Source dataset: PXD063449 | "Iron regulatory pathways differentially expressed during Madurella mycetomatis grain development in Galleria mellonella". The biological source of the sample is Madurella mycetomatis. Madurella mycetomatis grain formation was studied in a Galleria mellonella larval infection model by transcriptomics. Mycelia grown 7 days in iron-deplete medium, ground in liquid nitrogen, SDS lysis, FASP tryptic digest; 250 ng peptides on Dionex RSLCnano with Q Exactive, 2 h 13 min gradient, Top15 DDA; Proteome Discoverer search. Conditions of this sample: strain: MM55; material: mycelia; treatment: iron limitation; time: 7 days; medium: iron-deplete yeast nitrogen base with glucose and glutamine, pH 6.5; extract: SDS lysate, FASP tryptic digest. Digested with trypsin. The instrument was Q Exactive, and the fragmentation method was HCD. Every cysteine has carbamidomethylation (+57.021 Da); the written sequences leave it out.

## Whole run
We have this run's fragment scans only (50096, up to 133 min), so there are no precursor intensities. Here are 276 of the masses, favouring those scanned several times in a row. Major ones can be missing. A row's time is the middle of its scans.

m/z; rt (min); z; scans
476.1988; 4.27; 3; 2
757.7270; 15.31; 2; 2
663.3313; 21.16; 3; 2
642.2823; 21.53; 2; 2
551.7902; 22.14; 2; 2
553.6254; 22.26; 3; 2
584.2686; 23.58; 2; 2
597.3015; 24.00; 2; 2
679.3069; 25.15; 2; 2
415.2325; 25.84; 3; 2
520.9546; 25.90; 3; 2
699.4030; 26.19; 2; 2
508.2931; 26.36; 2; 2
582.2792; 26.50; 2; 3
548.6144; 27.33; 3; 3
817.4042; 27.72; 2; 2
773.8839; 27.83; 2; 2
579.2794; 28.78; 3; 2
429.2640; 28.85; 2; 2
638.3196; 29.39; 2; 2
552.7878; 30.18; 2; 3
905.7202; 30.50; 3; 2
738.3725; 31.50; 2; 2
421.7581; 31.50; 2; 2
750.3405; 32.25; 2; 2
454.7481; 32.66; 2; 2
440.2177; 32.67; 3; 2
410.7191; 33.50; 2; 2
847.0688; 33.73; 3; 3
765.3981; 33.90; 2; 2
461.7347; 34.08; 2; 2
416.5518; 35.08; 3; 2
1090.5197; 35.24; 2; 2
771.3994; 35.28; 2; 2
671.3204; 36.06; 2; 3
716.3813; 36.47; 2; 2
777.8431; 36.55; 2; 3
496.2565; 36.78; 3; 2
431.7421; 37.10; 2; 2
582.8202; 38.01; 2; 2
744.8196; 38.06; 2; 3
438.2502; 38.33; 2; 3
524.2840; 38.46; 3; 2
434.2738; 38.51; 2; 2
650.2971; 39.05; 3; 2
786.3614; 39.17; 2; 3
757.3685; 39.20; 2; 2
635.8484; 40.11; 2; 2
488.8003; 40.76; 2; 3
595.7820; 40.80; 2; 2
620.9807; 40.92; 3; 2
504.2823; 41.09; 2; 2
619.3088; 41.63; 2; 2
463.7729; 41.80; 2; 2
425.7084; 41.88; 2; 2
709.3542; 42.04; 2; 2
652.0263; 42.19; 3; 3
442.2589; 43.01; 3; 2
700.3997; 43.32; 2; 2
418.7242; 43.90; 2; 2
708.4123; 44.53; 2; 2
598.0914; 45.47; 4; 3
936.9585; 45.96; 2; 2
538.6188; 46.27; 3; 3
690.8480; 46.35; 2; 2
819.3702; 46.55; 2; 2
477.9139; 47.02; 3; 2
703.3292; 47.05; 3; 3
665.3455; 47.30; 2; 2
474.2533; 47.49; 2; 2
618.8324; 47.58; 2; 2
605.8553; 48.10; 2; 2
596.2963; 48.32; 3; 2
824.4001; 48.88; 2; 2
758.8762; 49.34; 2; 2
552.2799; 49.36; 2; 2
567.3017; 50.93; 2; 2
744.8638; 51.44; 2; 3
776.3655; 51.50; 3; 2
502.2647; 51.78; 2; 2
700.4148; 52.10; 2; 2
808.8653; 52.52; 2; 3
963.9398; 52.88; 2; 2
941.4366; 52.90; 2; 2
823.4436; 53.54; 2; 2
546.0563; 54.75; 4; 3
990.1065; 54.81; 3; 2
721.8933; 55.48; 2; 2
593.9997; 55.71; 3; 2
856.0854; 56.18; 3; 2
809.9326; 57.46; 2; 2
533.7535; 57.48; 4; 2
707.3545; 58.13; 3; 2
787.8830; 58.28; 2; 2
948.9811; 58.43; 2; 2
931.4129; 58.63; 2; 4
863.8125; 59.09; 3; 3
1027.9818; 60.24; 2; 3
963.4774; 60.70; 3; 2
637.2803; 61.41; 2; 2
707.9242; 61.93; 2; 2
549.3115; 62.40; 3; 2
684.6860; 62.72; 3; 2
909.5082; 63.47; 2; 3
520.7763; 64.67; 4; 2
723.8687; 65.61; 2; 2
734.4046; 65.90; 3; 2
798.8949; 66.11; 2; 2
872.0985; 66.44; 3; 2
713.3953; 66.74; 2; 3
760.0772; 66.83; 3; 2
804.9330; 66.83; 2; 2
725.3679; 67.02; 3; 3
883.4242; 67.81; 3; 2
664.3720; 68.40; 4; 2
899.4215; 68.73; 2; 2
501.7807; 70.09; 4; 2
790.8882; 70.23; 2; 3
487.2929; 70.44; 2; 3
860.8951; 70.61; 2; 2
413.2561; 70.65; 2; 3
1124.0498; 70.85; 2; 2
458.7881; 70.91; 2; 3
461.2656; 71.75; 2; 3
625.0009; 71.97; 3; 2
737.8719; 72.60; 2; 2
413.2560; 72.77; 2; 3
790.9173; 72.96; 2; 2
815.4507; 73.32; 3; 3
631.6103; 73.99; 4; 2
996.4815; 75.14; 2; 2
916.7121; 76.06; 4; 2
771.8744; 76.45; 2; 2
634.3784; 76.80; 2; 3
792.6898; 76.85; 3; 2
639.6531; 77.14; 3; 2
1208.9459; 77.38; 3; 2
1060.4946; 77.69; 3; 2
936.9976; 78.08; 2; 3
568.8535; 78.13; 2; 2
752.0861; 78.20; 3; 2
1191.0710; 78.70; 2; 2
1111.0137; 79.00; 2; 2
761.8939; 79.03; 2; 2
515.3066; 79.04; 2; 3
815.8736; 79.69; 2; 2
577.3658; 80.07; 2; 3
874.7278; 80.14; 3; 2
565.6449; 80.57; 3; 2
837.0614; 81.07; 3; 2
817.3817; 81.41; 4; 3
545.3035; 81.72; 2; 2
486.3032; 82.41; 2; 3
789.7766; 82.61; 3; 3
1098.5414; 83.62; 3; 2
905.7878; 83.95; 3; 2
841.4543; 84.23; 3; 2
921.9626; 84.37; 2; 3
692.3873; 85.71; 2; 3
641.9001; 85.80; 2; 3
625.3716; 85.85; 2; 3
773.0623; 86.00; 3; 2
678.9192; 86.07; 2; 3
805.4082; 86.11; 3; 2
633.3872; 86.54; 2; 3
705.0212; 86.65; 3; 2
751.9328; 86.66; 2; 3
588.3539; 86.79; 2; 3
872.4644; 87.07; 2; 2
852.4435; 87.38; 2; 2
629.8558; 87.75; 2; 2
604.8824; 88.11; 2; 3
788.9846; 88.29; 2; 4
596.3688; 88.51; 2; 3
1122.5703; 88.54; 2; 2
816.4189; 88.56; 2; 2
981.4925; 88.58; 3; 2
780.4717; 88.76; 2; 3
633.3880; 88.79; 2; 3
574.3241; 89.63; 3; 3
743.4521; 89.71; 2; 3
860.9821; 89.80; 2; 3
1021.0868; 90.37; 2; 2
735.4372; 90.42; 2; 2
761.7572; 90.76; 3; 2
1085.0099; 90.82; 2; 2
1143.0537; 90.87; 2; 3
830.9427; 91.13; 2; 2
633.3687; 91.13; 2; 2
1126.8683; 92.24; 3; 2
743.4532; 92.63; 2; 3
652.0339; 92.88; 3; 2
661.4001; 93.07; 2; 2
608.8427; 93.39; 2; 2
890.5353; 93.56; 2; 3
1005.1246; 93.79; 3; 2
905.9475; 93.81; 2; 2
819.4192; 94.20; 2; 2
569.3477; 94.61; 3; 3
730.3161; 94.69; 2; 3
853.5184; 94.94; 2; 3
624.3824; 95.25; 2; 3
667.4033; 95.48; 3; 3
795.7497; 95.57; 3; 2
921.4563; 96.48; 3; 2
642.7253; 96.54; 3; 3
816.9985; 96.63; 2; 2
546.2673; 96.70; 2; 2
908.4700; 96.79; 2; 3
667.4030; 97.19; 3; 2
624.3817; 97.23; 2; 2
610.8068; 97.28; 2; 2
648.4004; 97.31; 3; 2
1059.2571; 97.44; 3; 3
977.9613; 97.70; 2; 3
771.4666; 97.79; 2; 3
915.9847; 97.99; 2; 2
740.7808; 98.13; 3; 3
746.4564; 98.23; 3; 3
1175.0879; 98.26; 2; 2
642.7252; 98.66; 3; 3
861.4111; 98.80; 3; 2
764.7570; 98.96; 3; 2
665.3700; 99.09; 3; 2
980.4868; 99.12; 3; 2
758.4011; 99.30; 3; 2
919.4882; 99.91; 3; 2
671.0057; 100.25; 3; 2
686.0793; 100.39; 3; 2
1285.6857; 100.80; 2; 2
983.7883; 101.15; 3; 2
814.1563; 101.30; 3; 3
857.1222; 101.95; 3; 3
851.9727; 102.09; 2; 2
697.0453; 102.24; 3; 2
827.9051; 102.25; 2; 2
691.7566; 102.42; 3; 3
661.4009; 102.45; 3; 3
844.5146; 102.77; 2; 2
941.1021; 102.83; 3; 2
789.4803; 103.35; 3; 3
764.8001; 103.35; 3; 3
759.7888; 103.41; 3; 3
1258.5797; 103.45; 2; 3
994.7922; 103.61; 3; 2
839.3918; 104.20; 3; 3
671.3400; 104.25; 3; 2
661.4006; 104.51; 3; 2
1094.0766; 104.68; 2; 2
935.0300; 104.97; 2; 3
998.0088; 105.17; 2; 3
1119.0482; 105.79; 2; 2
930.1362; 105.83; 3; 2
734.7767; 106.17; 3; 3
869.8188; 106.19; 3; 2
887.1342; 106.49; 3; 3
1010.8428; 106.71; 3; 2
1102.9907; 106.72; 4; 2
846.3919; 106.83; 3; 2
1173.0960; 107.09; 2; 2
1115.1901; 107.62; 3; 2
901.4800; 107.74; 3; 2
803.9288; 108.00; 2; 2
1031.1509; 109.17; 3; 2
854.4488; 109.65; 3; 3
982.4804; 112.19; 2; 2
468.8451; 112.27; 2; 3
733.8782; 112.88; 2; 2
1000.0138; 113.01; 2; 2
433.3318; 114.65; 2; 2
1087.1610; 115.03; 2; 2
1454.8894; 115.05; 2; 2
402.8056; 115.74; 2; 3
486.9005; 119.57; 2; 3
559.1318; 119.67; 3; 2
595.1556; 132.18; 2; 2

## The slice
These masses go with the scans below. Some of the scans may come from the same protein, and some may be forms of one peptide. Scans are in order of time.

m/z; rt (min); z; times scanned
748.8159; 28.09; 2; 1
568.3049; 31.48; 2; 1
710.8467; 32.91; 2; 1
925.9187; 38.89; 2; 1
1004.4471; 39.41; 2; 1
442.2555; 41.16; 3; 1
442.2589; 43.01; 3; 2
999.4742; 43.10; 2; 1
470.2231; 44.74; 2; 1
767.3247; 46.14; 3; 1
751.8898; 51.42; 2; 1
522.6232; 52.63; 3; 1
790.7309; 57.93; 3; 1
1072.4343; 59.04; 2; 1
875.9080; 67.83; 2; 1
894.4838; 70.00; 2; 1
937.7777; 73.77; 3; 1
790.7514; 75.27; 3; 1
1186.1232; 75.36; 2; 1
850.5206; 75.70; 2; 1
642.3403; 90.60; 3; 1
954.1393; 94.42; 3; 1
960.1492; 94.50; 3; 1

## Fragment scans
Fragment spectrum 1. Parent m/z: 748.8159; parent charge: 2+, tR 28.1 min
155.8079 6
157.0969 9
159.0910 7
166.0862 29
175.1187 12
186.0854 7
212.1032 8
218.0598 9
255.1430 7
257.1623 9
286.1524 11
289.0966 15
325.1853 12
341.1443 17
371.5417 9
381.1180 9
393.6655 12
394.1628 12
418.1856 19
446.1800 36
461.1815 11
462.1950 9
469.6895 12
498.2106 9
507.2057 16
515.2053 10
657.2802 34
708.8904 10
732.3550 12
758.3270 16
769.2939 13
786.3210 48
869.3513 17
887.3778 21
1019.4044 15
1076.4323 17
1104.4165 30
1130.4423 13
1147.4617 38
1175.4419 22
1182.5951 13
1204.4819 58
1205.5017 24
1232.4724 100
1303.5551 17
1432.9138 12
Candidate: RECPNETCGAGVF - near certain
Matched peaks: [(1232.4724, "b11"), (1204.4819, "a11"), (786.3210, "b6"), (1147.4617, "a10"), (446.1800, "b3"), (657.2802, "b5"), (1104.4165, "b9"), (166.0862, "y1"), (1175.4419, "b10"), (887.3778, "b7"), (418.1856, "a3"), (869.3513, "b7-H2O"), (1076.4323, "a9"), (341.1443, "internal PNE"), (758.3270, "a6"), (289.0966, "internal CGA"), (769.2939, "b6-NH3"), (393.6655, "b6 2+"), (286.1524, "b2"), (515.2053, "b8-H2O 2+"), (218.0598, "internal CG"), (157.0969, "internal GV"), (212.1032, "internal PN"), (186.0854, "internal GAG")]

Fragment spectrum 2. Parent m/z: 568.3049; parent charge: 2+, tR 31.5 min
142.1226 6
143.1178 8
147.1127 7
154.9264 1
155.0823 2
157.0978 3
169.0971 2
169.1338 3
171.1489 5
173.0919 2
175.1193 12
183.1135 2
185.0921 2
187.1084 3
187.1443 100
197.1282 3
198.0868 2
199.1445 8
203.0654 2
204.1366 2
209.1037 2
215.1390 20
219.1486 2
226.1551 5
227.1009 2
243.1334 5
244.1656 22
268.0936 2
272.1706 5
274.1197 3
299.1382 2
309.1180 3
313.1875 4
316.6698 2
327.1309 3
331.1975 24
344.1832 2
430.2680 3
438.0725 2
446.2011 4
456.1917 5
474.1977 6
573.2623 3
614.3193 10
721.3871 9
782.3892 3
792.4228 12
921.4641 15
Candidate: TIEAGSFVSPK - near certain
Matched peaks: [(187.1443, "a2"), (331.1975, "y3"), (244.1656, "y2"), (215.1390, "b2"), (921.4641, "y9"), (792.4228, "y8"), (721.3871, "y7"), (147.1127, "y1"), (243.1334, "internal IE"), (226.1551, "y2-H2O"), (313.1875, "y3-H2O"), (197.1282, "b2-H2O"), (157.0978, "internal SP-CO"), (430.2680, "y4"), (187.1084, "internal VS"), (344.1832, "b3"), (169.0971, "internal VS-H2O"), (185.0921, "internal SP")]

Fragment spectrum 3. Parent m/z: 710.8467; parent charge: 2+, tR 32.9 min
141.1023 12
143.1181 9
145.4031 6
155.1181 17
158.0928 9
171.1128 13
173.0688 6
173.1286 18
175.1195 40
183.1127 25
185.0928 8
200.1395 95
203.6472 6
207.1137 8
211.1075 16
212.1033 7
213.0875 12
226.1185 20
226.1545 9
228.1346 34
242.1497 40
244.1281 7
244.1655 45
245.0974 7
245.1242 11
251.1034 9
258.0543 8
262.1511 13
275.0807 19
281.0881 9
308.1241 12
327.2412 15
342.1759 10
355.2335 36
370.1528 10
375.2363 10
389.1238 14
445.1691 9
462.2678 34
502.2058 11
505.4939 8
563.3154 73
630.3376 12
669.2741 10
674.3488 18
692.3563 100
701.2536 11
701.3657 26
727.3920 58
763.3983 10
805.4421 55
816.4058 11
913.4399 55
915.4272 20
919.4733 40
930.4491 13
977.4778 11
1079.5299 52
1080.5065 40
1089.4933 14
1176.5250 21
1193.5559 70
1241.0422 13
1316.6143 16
Candidate: NLNCNIETSLSR - near certain
Matched peaks: [(692.3563, "y6"), (200.1395, "a2"), (563.3154, "y5"), (1193.5559, "y10"), (805.4421, "y7"), (1079.5299, "y9"), (175.1195, "y1"), (919.4733, "y8"), (462.2678, "y4"), (228.1346, "b2"), (1176.5250, "y10-NH3"), (275.0807, "internal NC"), (674.3488, "y6-H2O"), (211.1075, "b2-NH3"), (389.1238, "internal NCN"), (262.1511, "y2"), (245.1242, "y2-NH3"), (502.2058, "b4"), (375.2363, "y3"), (342.1759, "b3"), (158.0928, "y1-NH3")]

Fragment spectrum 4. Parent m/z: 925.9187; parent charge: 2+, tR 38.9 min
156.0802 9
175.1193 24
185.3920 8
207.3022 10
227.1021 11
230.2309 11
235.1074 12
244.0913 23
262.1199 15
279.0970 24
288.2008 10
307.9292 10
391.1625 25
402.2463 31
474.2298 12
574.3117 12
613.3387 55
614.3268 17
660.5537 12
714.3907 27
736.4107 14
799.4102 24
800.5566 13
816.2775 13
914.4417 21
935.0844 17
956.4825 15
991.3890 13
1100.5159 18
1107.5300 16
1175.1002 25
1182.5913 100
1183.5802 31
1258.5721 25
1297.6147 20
Candidate: YDFQDPENQTPNNLR - near certain
Matched peaks: [(1182.5913, "y10"), (613.3387, "y5"), (402.2463, "y3"), (714.3907, "y6"), (391.1625, "internal DFQ"), (175.1193, "y1"), (279.0970, "b2"), (244.0913, "internal QD"), (1297.6147, "y11"), (956.4825, "y8"), (991.3890, "b8-H2O"), (227.1021, "internal PE"), (288.2008, "y2")]

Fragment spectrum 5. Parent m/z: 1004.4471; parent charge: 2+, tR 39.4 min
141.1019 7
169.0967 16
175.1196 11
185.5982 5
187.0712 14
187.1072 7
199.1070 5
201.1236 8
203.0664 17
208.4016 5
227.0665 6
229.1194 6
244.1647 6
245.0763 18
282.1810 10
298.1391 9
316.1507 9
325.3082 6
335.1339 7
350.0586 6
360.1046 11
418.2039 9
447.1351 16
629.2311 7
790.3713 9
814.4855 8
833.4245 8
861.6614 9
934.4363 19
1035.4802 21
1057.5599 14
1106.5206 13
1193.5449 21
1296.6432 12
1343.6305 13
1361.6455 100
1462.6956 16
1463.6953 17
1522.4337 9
Candidate: SDEDVTPASATGSSWVNER - near certain
Matched peaks: [(1361.6455, "y13"), (1193.5449, "y11"), (1035.4802, "y9"), (934.4363, "y8"), (245.0763, "internal DE"), (203.0664, "b2"), (1463.6953, "y14 M+1"), (169.0967, "internal PA"), (447.1351, "b4"), (1462.6956, "y14"), (1343.6305, "y13-H2O"), (1106.5206, "y10"), (175.1196, "y1"), (360.1046, "internal DED"), (316.1507, "internal DVT"), (298.1391, "internal DVT-H2O"), (790.3713, "y6"), (418.2039, "y3"), (201.1236, "internal VT"), (629.2311, "b6-H2O"), (141.1019, "internal PA-CO"), (227.0665, "internal DE-H2O"), (199.1070, "internal TP")]

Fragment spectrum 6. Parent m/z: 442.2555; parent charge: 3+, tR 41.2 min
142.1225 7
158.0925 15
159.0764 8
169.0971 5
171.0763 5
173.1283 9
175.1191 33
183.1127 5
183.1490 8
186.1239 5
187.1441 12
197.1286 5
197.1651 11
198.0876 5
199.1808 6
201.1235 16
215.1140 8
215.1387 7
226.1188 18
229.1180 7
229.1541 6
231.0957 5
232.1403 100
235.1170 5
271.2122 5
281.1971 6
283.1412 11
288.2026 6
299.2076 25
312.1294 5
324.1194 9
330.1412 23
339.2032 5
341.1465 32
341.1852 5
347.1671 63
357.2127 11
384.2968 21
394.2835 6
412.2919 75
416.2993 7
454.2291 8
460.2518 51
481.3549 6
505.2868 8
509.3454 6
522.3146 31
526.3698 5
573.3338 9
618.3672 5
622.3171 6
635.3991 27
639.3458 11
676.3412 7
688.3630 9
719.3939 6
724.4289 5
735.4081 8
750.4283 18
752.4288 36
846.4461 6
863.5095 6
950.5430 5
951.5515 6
Candidate: TVLSATIVDHLR - long shot
Matched peaks: [(752.4288, "y6"), (175.1191, "y1"), (201.1235, "b2"), (158.0925, "y1-NH3"), (639.3458, "y5"), (573.3338, "b6"), (173.1283, "a2"), (735.4081, "y6-NH3"), (288.2026, "y2"), (183.1127, "b2-H2O")]

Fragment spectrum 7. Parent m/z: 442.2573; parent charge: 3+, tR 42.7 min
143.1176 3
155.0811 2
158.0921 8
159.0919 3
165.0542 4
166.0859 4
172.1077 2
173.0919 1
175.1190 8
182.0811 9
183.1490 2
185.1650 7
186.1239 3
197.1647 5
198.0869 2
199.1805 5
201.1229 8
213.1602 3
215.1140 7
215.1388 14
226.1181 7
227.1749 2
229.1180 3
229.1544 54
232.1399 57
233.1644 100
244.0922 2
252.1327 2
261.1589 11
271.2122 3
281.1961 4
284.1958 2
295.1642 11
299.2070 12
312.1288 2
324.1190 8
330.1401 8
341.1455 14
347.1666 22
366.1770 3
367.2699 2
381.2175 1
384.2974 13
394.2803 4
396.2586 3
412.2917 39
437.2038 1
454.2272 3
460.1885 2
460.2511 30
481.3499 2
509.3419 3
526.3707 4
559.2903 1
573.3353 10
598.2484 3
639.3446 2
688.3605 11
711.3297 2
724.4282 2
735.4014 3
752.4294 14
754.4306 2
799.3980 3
Candidate: unassigned

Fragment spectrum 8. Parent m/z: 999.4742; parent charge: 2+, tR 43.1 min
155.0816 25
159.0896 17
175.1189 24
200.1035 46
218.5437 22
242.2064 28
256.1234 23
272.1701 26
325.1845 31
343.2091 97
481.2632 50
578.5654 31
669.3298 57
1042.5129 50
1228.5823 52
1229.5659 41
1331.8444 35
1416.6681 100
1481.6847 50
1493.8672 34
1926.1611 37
Candidate: DGVSSAGPVWSAQSPGGDAPR - likely
Matched peaks: [(343.2091, "y3"), (669.3298, "y7"), (1228.5823, "y12"), (1481.6847, "y15"), (325.1845, "internal AGPV"), (272.1701, "y2"), (175.1189, "y1"), (159.0896, "imm. W")]

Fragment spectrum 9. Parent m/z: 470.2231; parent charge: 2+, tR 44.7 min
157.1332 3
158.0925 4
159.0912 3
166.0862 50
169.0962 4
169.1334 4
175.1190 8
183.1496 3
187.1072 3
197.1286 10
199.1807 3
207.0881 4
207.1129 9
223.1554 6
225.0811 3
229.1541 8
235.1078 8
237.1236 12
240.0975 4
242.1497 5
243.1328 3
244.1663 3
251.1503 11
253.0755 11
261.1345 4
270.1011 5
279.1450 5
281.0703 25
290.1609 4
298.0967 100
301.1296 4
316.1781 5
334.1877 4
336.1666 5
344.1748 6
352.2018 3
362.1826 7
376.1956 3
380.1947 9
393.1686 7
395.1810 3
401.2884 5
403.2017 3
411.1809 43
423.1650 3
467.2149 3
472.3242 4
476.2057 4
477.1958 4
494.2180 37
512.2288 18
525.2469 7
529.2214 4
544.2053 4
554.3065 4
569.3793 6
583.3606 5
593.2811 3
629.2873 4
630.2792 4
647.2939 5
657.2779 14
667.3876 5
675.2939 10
Candidate: CHLTYVF - very likely
Matched peaks: [(298.0967, "b2"), (166.0862, "y1"), (411.1809, "b3"), (494.2180, "b4-H2O"), (512.2288, "b4"), (657.2779, "b5-H2O"), (251.1503, "internal HL"), (675.2939, "b5"), (393.1686, "b3-H2O"), (223.1554, "internal HL-CO"), (270.1011, "a2"), (647.2939, "a5")]

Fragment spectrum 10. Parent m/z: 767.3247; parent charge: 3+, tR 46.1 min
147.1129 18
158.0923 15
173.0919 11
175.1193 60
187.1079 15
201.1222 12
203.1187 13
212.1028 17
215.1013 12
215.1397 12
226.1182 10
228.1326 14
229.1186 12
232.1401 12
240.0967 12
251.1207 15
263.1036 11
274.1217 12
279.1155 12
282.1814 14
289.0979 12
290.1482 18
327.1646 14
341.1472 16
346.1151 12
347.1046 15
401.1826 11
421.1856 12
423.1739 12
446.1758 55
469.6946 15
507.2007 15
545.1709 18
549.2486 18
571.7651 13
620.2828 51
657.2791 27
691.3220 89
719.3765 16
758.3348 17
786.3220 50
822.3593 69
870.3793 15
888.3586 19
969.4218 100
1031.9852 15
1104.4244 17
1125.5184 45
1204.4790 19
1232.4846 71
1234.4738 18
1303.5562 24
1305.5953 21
Against scan 1, the neutral mass is about 803.34 Da heavier. Recurring here: scan 1's b3, b5, b6, b9 and b11. Moved by the same mass: that scan's y1 to 969.4218 (y8 here).
Candidate: RECPNETCGAGVFMAAMQDR - near certain
Matched peaks: [(969.4218, "y8"), (691.3220, "y6"), (1232.4846, "b11"), (822.3593, "y7"), (175.1193, "y1"), (446.1758, "b3"), (620.2828, "y5"), (786.3220, "b6"), (1125.5184, "y10"), (657.2791, "b5"), (1204.4790, "a11"), (549.2486, "y4"), (290.1482, "y2"), (1104.4244, "b9"), (212.1028, "internal PN"), (341.1472, "internal PNE"), (870.3793, "y16-H2O 2+"), (251.1207, "internal FM-CO"), (158.0923, "y1-NH3"), (228.1326, "internal AGV"), (279.1155, "internal FM"), (289.0979, "internal CGA"), (274.1217, "internal MAA"), (401.1826, "y3-NH3")]

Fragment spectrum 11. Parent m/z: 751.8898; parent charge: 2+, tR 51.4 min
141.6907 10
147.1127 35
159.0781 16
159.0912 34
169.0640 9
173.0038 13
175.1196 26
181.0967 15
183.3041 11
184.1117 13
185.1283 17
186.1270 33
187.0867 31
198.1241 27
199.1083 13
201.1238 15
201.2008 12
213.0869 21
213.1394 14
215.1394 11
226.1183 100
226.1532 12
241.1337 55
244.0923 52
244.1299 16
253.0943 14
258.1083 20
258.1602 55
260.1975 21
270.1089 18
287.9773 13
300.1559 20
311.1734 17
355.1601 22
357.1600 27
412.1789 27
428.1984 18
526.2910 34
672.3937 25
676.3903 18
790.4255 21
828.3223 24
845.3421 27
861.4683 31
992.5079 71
Candidate: WVPQMANSSEILK - very likely
Matched peaks: [(992.5079, "y9"), (258.1602, "a2"), (147.1127, "y1"), (159.0912, "imm. W"), (861.4683, "y8"), (357.1600, "internal PQM"), (260.1975, "y2"), (790.4255, "y7"), (676.3903, "y6"), (428.1984, "internal PQMA")]

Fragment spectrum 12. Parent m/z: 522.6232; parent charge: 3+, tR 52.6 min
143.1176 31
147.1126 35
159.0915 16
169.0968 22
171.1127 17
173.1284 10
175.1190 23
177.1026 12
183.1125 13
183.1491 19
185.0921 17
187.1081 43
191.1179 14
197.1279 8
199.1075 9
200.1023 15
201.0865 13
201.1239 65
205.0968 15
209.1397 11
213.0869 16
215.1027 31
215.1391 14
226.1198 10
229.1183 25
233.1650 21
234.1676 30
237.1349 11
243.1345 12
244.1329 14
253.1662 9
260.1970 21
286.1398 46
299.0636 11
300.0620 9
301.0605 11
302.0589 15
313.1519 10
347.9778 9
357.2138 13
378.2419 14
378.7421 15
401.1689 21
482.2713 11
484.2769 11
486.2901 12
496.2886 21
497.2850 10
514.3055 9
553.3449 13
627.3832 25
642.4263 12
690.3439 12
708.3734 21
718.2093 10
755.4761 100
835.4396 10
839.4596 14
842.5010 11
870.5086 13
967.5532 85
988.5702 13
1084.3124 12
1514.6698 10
Candidate: VDLGDVPDIRPELK - near certain
Matched peaks: [(755.4761, "y6"), (967.5532, "y8"), (286.1398, "internal DLG"), (187.1081, "a2"), (147.1126, "y1"), (215.1027, "b2"), (260.1970, "y2"), (401.1689, "internal DLGD"), (496.2886, "internal IRPE"), (378.2419, "y6 2+"), (870.5086, "y7"), (486.2901, "y4"), (484.2769, "y8 2+"), (482.2713, "internal PDIR")]

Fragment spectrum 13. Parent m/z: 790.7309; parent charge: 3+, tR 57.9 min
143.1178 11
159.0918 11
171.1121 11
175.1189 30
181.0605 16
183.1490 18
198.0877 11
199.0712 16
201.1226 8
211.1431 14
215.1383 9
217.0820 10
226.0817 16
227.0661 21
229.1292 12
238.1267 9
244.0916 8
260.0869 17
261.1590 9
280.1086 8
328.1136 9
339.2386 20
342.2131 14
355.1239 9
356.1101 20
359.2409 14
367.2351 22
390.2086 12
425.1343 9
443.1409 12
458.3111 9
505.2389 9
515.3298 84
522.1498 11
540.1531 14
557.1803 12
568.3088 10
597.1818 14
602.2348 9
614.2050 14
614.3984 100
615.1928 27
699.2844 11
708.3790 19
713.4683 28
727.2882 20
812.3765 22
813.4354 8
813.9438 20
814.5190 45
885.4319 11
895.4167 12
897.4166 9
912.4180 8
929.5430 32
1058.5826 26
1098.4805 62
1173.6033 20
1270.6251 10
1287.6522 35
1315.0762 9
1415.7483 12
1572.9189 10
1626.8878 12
Candidate: QDESDGLPLKNDEDTVVGVIAR - near certain
Matched peaks: [(614.3984, "y6"), (515.3298, "y5"), (814.5190, "y8"), (1287.6522, "y12"), (929.5430, "y9"), (175.1189, "y1"), (713.4683, "y7"), (615.1928, "b6-NH3"), (1058.5826, "y10"), (227.0661, "b2-NH3"), (339.2386, "internal PLK"), (356.1101, "b3-NH3"), (1173.6033, "y11"), (727.2882, "b7-H2O"), (708.3790, "y13 2+"), (183.1490, "internal LP-CO"), (260.0869, "internal SDG"), (226.0817, "b2-H2O"), (199.0712, "internal ES-H2O"), (614.2050, "b6-H2O"), (359.2409, "y3"), (211.1431, "internal LP"), (342.2131, "y3-NH3"), (557.1803, "b5-H2O"), (1415.7483, "y13"), (443.1409, "b4-NH3"), (229.1292, "y2-NH3"), (171.1121, "internal GL"), (143.1178, "internal GL-CO"), (1270.6251, "y12-NH3"), (217.0820, "internal ES"), (568.3088, "internal PLKND"), (355.1239, "b3-H2O"), (458.3111, "y4"), (201.1226, "internal TV"), (244.0916, "b2"), (813.4354, "y15 2+")]

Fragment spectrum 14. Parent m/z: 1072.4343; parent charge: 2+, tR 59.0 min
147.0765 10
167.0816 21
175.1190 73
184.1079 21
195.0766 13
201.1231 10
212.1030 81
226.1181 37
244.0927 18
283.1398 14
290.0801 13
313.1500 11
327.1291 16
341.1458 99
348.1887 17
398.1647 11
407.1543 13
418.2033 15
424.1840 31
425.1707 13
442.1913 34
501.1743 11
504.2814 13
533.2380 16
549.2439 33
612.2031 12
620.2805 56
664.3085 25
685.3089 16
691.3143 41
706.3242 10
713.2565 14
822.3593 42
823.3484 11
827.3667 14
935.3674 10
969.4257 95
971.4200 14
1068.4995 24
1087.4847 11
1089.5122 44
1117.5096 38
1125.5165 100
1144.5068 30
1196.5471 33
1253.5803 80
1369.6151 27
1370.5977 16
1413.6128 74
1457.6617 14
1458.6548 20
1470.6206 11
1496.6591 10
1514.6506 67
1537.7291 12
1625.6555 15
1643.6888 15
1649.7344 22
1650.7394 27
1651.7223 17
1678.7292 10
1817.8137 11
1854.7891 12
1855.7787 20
Against scan 10, the neutral mass is about 156.10 Da lighter. Shared peaks include that scan's y1, y4, y5, y6, y7, y8 and y10. Shifted by that mass: that scan's b3 to 290.0801 (b2 here), b5 to 501.1743 (b4 here).
Candidate: ECPNETCGAGVFMAAMQDR - near certain
Matched peaks: [(1125.5165, "y10"), (341.1458, "internal PNE"), (969.4257, "y8"), (212.1030, "internal PN"), (1253.5803, "y12"), (1413.6128, "y13"), (175.1190, "y1"), (1514.6506, "y14"), (620.2805, "y5"), (822.3593, "y7"), (691.3143, "y6"), (442.1913, "internal PNET"), (1196.5471, "y11"), (549.2439, "y4"), (1068.4995, "y9"), (184.1079, "internal PN-CO"), (1855.7787, "y17 M+1"), (244.0927, "internal NE"), (1643.6888, "y15"), (418.2033, "y3"), (713.2565, "b6-H2O"), (290.0801, "b2"), (1854.7891, "y17"), (612.2031, "b5-H2O"), (501.1743, "b4")]

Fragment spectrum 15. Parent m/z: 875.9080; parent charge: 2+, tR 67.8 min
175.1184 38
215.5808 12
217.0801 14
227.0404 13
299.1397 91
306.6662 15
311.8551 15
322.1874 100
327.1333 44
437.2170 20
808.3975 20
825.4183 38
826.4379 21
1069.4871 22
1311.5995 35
Candidate: YYINQEDQLFDFR - near certain
Matched peaks: [(322.1874, "y2"), (299.1397, "a2"), (327.1333, "b2"), (825.4183, "y6"), (175.1184, "y1"), (1311.5995, "y10"), (1069.4871, "y8"), (808.3975, "y6-NH3"), (437.2170, "y3")]

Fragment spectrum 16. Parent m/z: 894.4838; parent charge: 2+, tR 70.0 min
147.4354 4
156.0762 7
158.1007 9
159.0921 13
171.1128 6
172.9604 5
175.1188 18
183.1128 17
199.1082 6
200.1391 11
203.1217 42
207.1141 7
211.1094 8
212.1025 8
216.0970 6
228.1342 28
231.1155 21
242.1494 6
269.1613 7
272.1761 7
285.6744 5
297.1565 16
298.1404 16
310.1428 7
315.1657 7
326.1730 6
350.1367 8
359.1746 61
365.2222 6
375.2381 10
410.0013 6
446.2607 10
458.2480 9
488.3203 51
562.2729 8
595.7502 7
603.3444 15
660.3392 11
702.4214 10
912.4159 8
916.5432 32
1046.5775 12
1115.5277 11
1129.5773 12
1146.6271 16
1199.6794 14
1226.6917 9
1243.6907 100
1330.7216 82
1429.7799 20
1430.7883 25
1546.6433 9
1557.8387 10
Candidate: MVQVSPTETLVDLTVR - near certain
Matched peaks: [(1243.6907, "y11"), (1330.7216, "y12"), (359.1746, "b3"), (488.3203, "y4"), (203.1217, "a2"), (916.5432, "y8"), (228.1342, "internal VQ"), (1430.7883, "y13 M+1"), (231.1155, "b2"), (1429.7799, "y13"), (175.1188, "y1"), (1146.6271, "y10"), (297.1565, "internal QVS-H2O"), (603.3444, "y5"), (200.1391, "internal VQ-CO"), (702.4214, "y6"), (375.2381, "y3"), (1557.8387, "y14"), (458.2480, "b4"), (315.1657, "internal QVS"), (199.1082, "internal PT"), (171.1128, "internal PT-CO")]

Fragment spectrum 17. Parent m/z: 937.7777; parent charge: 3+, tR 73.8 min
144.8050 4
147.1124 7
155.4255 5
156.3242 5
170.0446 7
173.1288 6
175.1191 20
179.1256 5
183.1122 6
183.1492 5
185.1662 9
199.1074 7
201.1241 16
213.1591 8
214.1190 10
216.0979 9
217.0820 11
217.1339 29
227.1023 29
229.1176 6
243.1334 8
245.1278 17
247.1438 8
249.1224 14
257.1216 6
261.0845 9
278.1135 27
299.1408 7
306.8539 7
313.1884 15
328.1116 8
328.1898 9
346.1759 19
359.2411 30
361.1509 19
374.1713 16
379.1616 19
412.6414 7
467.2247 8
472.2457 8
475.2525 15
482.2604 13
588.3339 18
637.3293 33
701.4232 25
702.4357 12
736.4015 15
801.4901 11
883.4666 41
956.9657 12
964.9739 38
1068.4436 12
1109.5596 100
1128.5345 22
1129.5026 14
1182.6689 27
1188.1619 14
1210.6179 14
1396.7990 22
Candidate: LKSEEYEQYGEPFTPEFVYDAIR as its M+1 isotope - very likely
Matched peaks: [(1109.5596, "y9"), (883.4666, "y7"), (637.3293, "y5"), (359.2411, "y3"), (175.1191, "y1"), (346.1759, "internal PFT"), (374.1713, "internal EPF"), (736.4015, "y6"), (1210.6179, "y10")]

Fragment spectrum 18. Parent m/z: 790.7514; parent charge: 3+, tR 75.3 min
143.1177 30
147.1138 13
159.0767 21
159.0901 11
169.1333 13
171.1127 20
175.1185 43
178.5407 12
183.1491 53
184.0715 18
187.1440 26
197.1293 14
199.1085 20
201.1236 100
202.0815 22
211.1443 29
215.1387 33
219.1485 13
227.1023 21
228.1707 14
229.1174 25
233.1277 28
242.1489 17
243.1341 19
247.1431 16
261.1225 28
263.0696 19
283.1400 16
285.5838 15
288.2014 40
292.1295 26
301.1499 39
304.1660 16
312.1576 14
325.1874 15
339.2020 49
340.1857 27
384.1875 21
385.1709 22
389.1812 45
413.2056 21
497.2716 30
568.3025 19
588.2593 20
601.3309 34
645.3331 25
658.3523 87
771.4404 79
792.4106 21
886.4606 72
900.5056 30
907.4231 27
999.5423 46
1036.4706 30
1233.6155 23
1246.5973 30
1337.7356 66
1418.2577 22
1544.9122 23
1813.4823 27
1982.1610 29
Candidate: NSVTLEPYQPLQLDIGSPEIR as its M+1 isotope - near certain
Matched peaks: [(658.3523, "y6"), (771.4404, "y7"), (886.4606, "y8"), (1337.7356, "y12"), (339.2020, "internal QPL"), (999.5423, "y9"), (389.1812, "internal PYQ"), (175.1185, "y1"), (288.2014, "y2"), (301.1499, "b3"), (601.3309, "y5"), (497.2716, "b5-H2O"), (340.1857, "internal LEP"), (385.1709, "b4-NH3"), (202.0815, "b2"), (384.1875, "b4-H2O"), (184.0715, "b2-H2O"), (283.1400, "b3-H2O")]

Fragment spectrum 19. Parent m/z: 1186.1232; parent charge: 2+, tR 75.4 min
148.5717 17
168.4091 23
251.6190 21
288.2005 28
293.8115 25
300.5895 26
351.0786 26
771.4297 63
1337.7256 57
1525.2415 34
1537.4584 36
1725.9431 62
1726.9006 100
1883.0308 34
Candidate: NSVTLEPYQPLQLDIGSPEIR as its M+2 isotope - toss-up
Matched peaks: [(771.4297, "y7"), (1725.9431, "y15"), (1337.7256, "y12"), (288.2005, "y2")]

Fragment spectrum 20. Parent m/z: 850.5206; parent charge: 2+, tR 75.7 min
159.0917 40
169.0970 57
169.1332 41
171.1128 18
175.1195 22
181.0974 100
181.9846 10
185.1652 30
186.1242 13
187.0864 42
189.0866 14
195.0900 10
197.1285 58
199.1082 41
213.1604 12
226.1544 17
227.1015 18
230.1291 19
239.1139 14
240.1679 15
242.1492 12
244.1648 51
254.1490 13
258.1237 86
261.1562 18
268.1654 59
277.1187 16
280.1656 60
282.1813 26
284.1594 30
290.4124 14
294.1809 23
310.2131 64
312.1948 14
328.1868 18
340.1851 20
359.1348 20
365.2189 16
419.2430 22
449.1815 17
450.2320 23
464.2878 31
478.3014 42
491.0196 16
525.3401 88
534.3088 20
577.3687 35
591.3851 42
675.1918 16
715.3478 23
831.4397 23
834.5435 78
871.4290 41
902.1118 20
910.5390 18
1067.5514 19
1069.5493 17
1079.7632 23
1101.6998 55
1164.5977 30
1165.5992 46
Candidate: STLPTVPAVPVIPALPK - very likely
Matched peaks: [(525.3401, "y5"), (834.5435, "y8"), (1101.6998, "y11"), (244.1648, "y2"), (284.1594, "b3-H2O"), (226.1544, "y2-H2O"), (189.0866, "b2")]

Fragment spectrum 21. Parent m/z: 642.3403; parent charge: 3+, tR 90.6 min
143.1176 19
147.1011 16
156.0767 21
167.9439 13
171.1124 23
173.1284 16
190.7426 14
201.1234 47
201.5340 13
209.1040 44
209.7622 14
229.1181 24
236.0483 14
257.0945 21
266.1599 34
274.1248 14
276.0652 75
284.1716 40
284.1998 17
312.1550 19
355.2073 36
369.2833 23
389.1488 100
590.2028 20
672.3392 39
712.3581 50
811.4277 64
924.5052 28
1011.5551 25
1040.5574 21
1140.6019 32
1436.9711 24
Candidate: ICDILGLESLVDEIAHK - near certain
Matched peaks: [(389.1488, "b3"), (276.0652, "internal CD"), (811.4277, "y7"), (712.3581, "y6"), (201.1234, "internal SL"), (209.1040, "internal AH"), (284.1716, "y2"), (672.3392, "b6"), (355.2073, "y3"), (266.1599, "y2-H2O"), (1140.6019, "y10"), (924.5052, "y8"), (1011.5551, "y9"), (229.1181, "internal DI"), (171.1124, "internal LG"), (143.1176, "internal LG-CO"), (173.1284, "internal SL-CO"), (274.1248, "b2")]

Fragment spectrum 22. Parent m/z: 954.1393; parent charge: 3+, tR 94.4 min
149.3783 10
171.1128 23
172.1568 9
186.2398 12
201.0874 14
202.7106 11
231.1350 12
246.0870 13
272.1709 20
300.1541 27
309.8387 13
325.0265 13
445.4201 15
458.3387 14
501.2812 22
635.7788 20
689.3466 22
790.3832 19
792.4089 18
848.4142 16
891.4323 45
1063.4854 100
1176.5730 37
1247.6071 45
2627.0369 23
Candidate: VAEIATELLGMGADEIALGDTTGMGTAPR - very likely
Matched peaks: [(1063.4854, "y11"), (891.4323, "y9"), (1247.6071, "y13"), (1176.5730, "y12"), (300.1541, "b3"), (171.1128, "b2"), (501.2812, "y5"), (689.3466, "y7"), (272.1709, "y2"), (790.3832, "y8"), (201.0874, "internal AE")]

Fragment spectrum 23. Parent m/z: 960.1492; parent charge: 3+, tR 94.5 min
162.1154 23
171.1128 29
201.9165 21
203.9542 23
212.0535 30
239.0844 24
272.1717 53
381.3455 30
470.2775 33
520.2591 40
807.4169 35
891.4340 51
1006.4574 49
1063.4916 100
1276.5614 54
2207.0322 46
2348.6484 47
Candidate: VAEIATELLGM(+15.99)GADEIALGDTTGMGTAPR as its M+2 isotope - toss-up; else LGPDHPYTLTSM(+15.99)NNLAFTWGKQGRR as its M+2 isotope - long shot
Matched peaks (first sequence): [(1063.4916, "y11"), (272.1717, "y2"), (891.4340, "y9"), (1006.4574, "y10"), (171.1128, "b2")]

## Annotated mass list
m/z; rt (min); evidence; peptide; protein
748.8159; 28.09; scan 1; RECPNETCGAGVF; Ubiquitin-like domain-containing protein (A0A175W0E4)
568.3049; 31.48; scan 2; TIEAGSFVSPK; hydroxymethylglutaryl-CoA lyase (A0A175W2T4)
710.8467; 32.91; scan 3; NLNCNIETSLSR; hydroxymethylglutaryl-CoA lyase (A0A175W2T4)
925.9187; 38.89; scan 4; YDFQDPENQTPNNLR; Catechol 1,2-dioxygenase (A0A150ASM8)
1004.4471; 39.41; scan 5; SDEDVTPASATGSSWVNER; Superoxide dismutase 1 copper chaperone (A0A175W836)
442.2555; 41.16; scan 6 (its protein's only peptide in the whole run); TVLSATIVDHLR (only a guess); Vegetative incompatibility protein HET-E-1 (A0A175W869), if the peptide is right (rests on one peptide)
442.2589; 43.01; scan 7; unlabelled; -
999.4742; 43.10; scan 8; DGVSSAGPVWSAQSPGGDAPR (uncertain); Superoxide dismutase 1 copper chaperone (A0A175W836), if the peptide is right
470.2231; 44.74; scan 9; CHLTYVF; Ubiquitin-like domain-containing protein (A0A175W0E4)
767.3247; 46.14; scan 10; RECPNETCGAGVFMAAMQDR; Ubiquitin-like domain-containing protein (A0A175W0E4)
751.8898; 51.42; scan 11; WVPQMANSSEILK; hydroxymethylglutaryl-CoA lyase (A0A175W2T4)
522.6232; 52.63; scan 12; VDLGDVPDIRPELK; Vacuolar protein sorting-associated protein 45 (A0A175VUL7)
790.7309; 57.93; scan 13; QDESDGLPLKNDEDTVVGVIAR; Superoxide dismutase 1 copper chaperone (A0A175W836)
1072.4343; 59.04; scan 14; ECPNETCGAGVFMAAMQDR; Ubiquitin-like domain-containing protein (A0A175W0E4)
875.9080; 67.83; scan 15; YYINQEDQLFDFR; Vacuolar protein sorting-associated protein 45 (A0A175VUL7)
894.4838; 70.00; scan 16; MVQVSPTETLVDLTVR; Superoxide dismutase 1 copper chaperone (A0A175W836)
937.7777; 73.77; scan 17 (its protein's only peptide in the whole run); LKSEEYEQYGEPFTPEFVYDAIR as its M+1 isotope; Ubiquitin carboxyl-terminal hydrolase (A0A175WDR2) (rests on one peptide)
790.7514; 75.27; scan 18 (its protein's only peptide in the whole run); NSVTLEPYQPLQLDIGSPEIR as its M+1 isotope; Ubiquitin carboxyl-terminal hydrolase (A0A175WDR2) (rests on one peptide)
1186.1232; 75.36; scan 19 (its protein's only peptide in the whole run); NSVTLEPYQPLQLDIGSPEIR as its M+2 isotope (uncertain); Ubiquitin carboxyl-terminal hydrolase (A0A175WDR2), if the peptide is right (rests on one peptide)
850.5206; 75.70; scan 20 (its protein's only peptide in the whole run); STLPTVPAVPVIPALPK; Ubiquitin carboxyl-terminal hydrolase (A0A175WDR2) (rests on one peptide)
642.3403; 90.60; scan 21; ICDILGLESLVDEIAHK; Catechol 1,2-dioxygenase (A0A150ASM8)
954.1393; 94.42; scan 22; VAEIATELLGMGADEIALGDTTGMGTAPR; hydroxymethylglutaryl-CoA lyase (A0A175W2T4)
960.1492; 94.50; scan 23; VAEIATELLGM(+15.99)GADEIALGDTTGMGTAPR as its M+2 isotope (uncertain); hydroxymethylglutaryl-CoA lyase (A0A175W2T4), if the peptide is right

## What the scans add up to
- Scans 1, 9, 10 and 14: 4 peptides of Ubiquitin-like domain-containing protein (MMYC01_205387, A0A175W0E4). These scans cover residues 119-138 and 144-150 of its 154 residues.
- Scans 2, 3, 11 and 22: 4 peptides of hydroxymethylglutaryl-CoA lyase (MMYC01_207930, A0A175W2T4). These scans cover residues 75-98, 167-178 and 216-244 of its 367 residues. Scan 23 may belong here too.
- Scans 4 and 21: 2 peptides of Catechol 1,2-dioxygenase (MMYC01_200078, A0A150ASM8). These scans cover residues 82-98 and 173-187 of its 301 residues.
- Scans 5, 13 and 16: 3 peptides of Superoxide dismutase 1 copper chaperone (MMYC01_203316, A0A175W836). These scans cover residues 91-109, 117-132 and 208-229 of its 261 residues. Scan 8 may belong here too.
- Scans 12 and 15: 2 peptides of Vacuolar protein sorting-associated protein 45 (MMYC01_207137, A0A175VUL7). These scans cover residues 206-218 and 260-273 of its 565 residues.
- Scans 17, 18 and 20: 3 peptides of Ubiquitin carboxyl-terminal hydrolase (MMYC01_201138, A0A175WDR2). These scans cover residues 360-376, 583-605 and 714-734 of its 968 residues. Scan 19 may belong here too.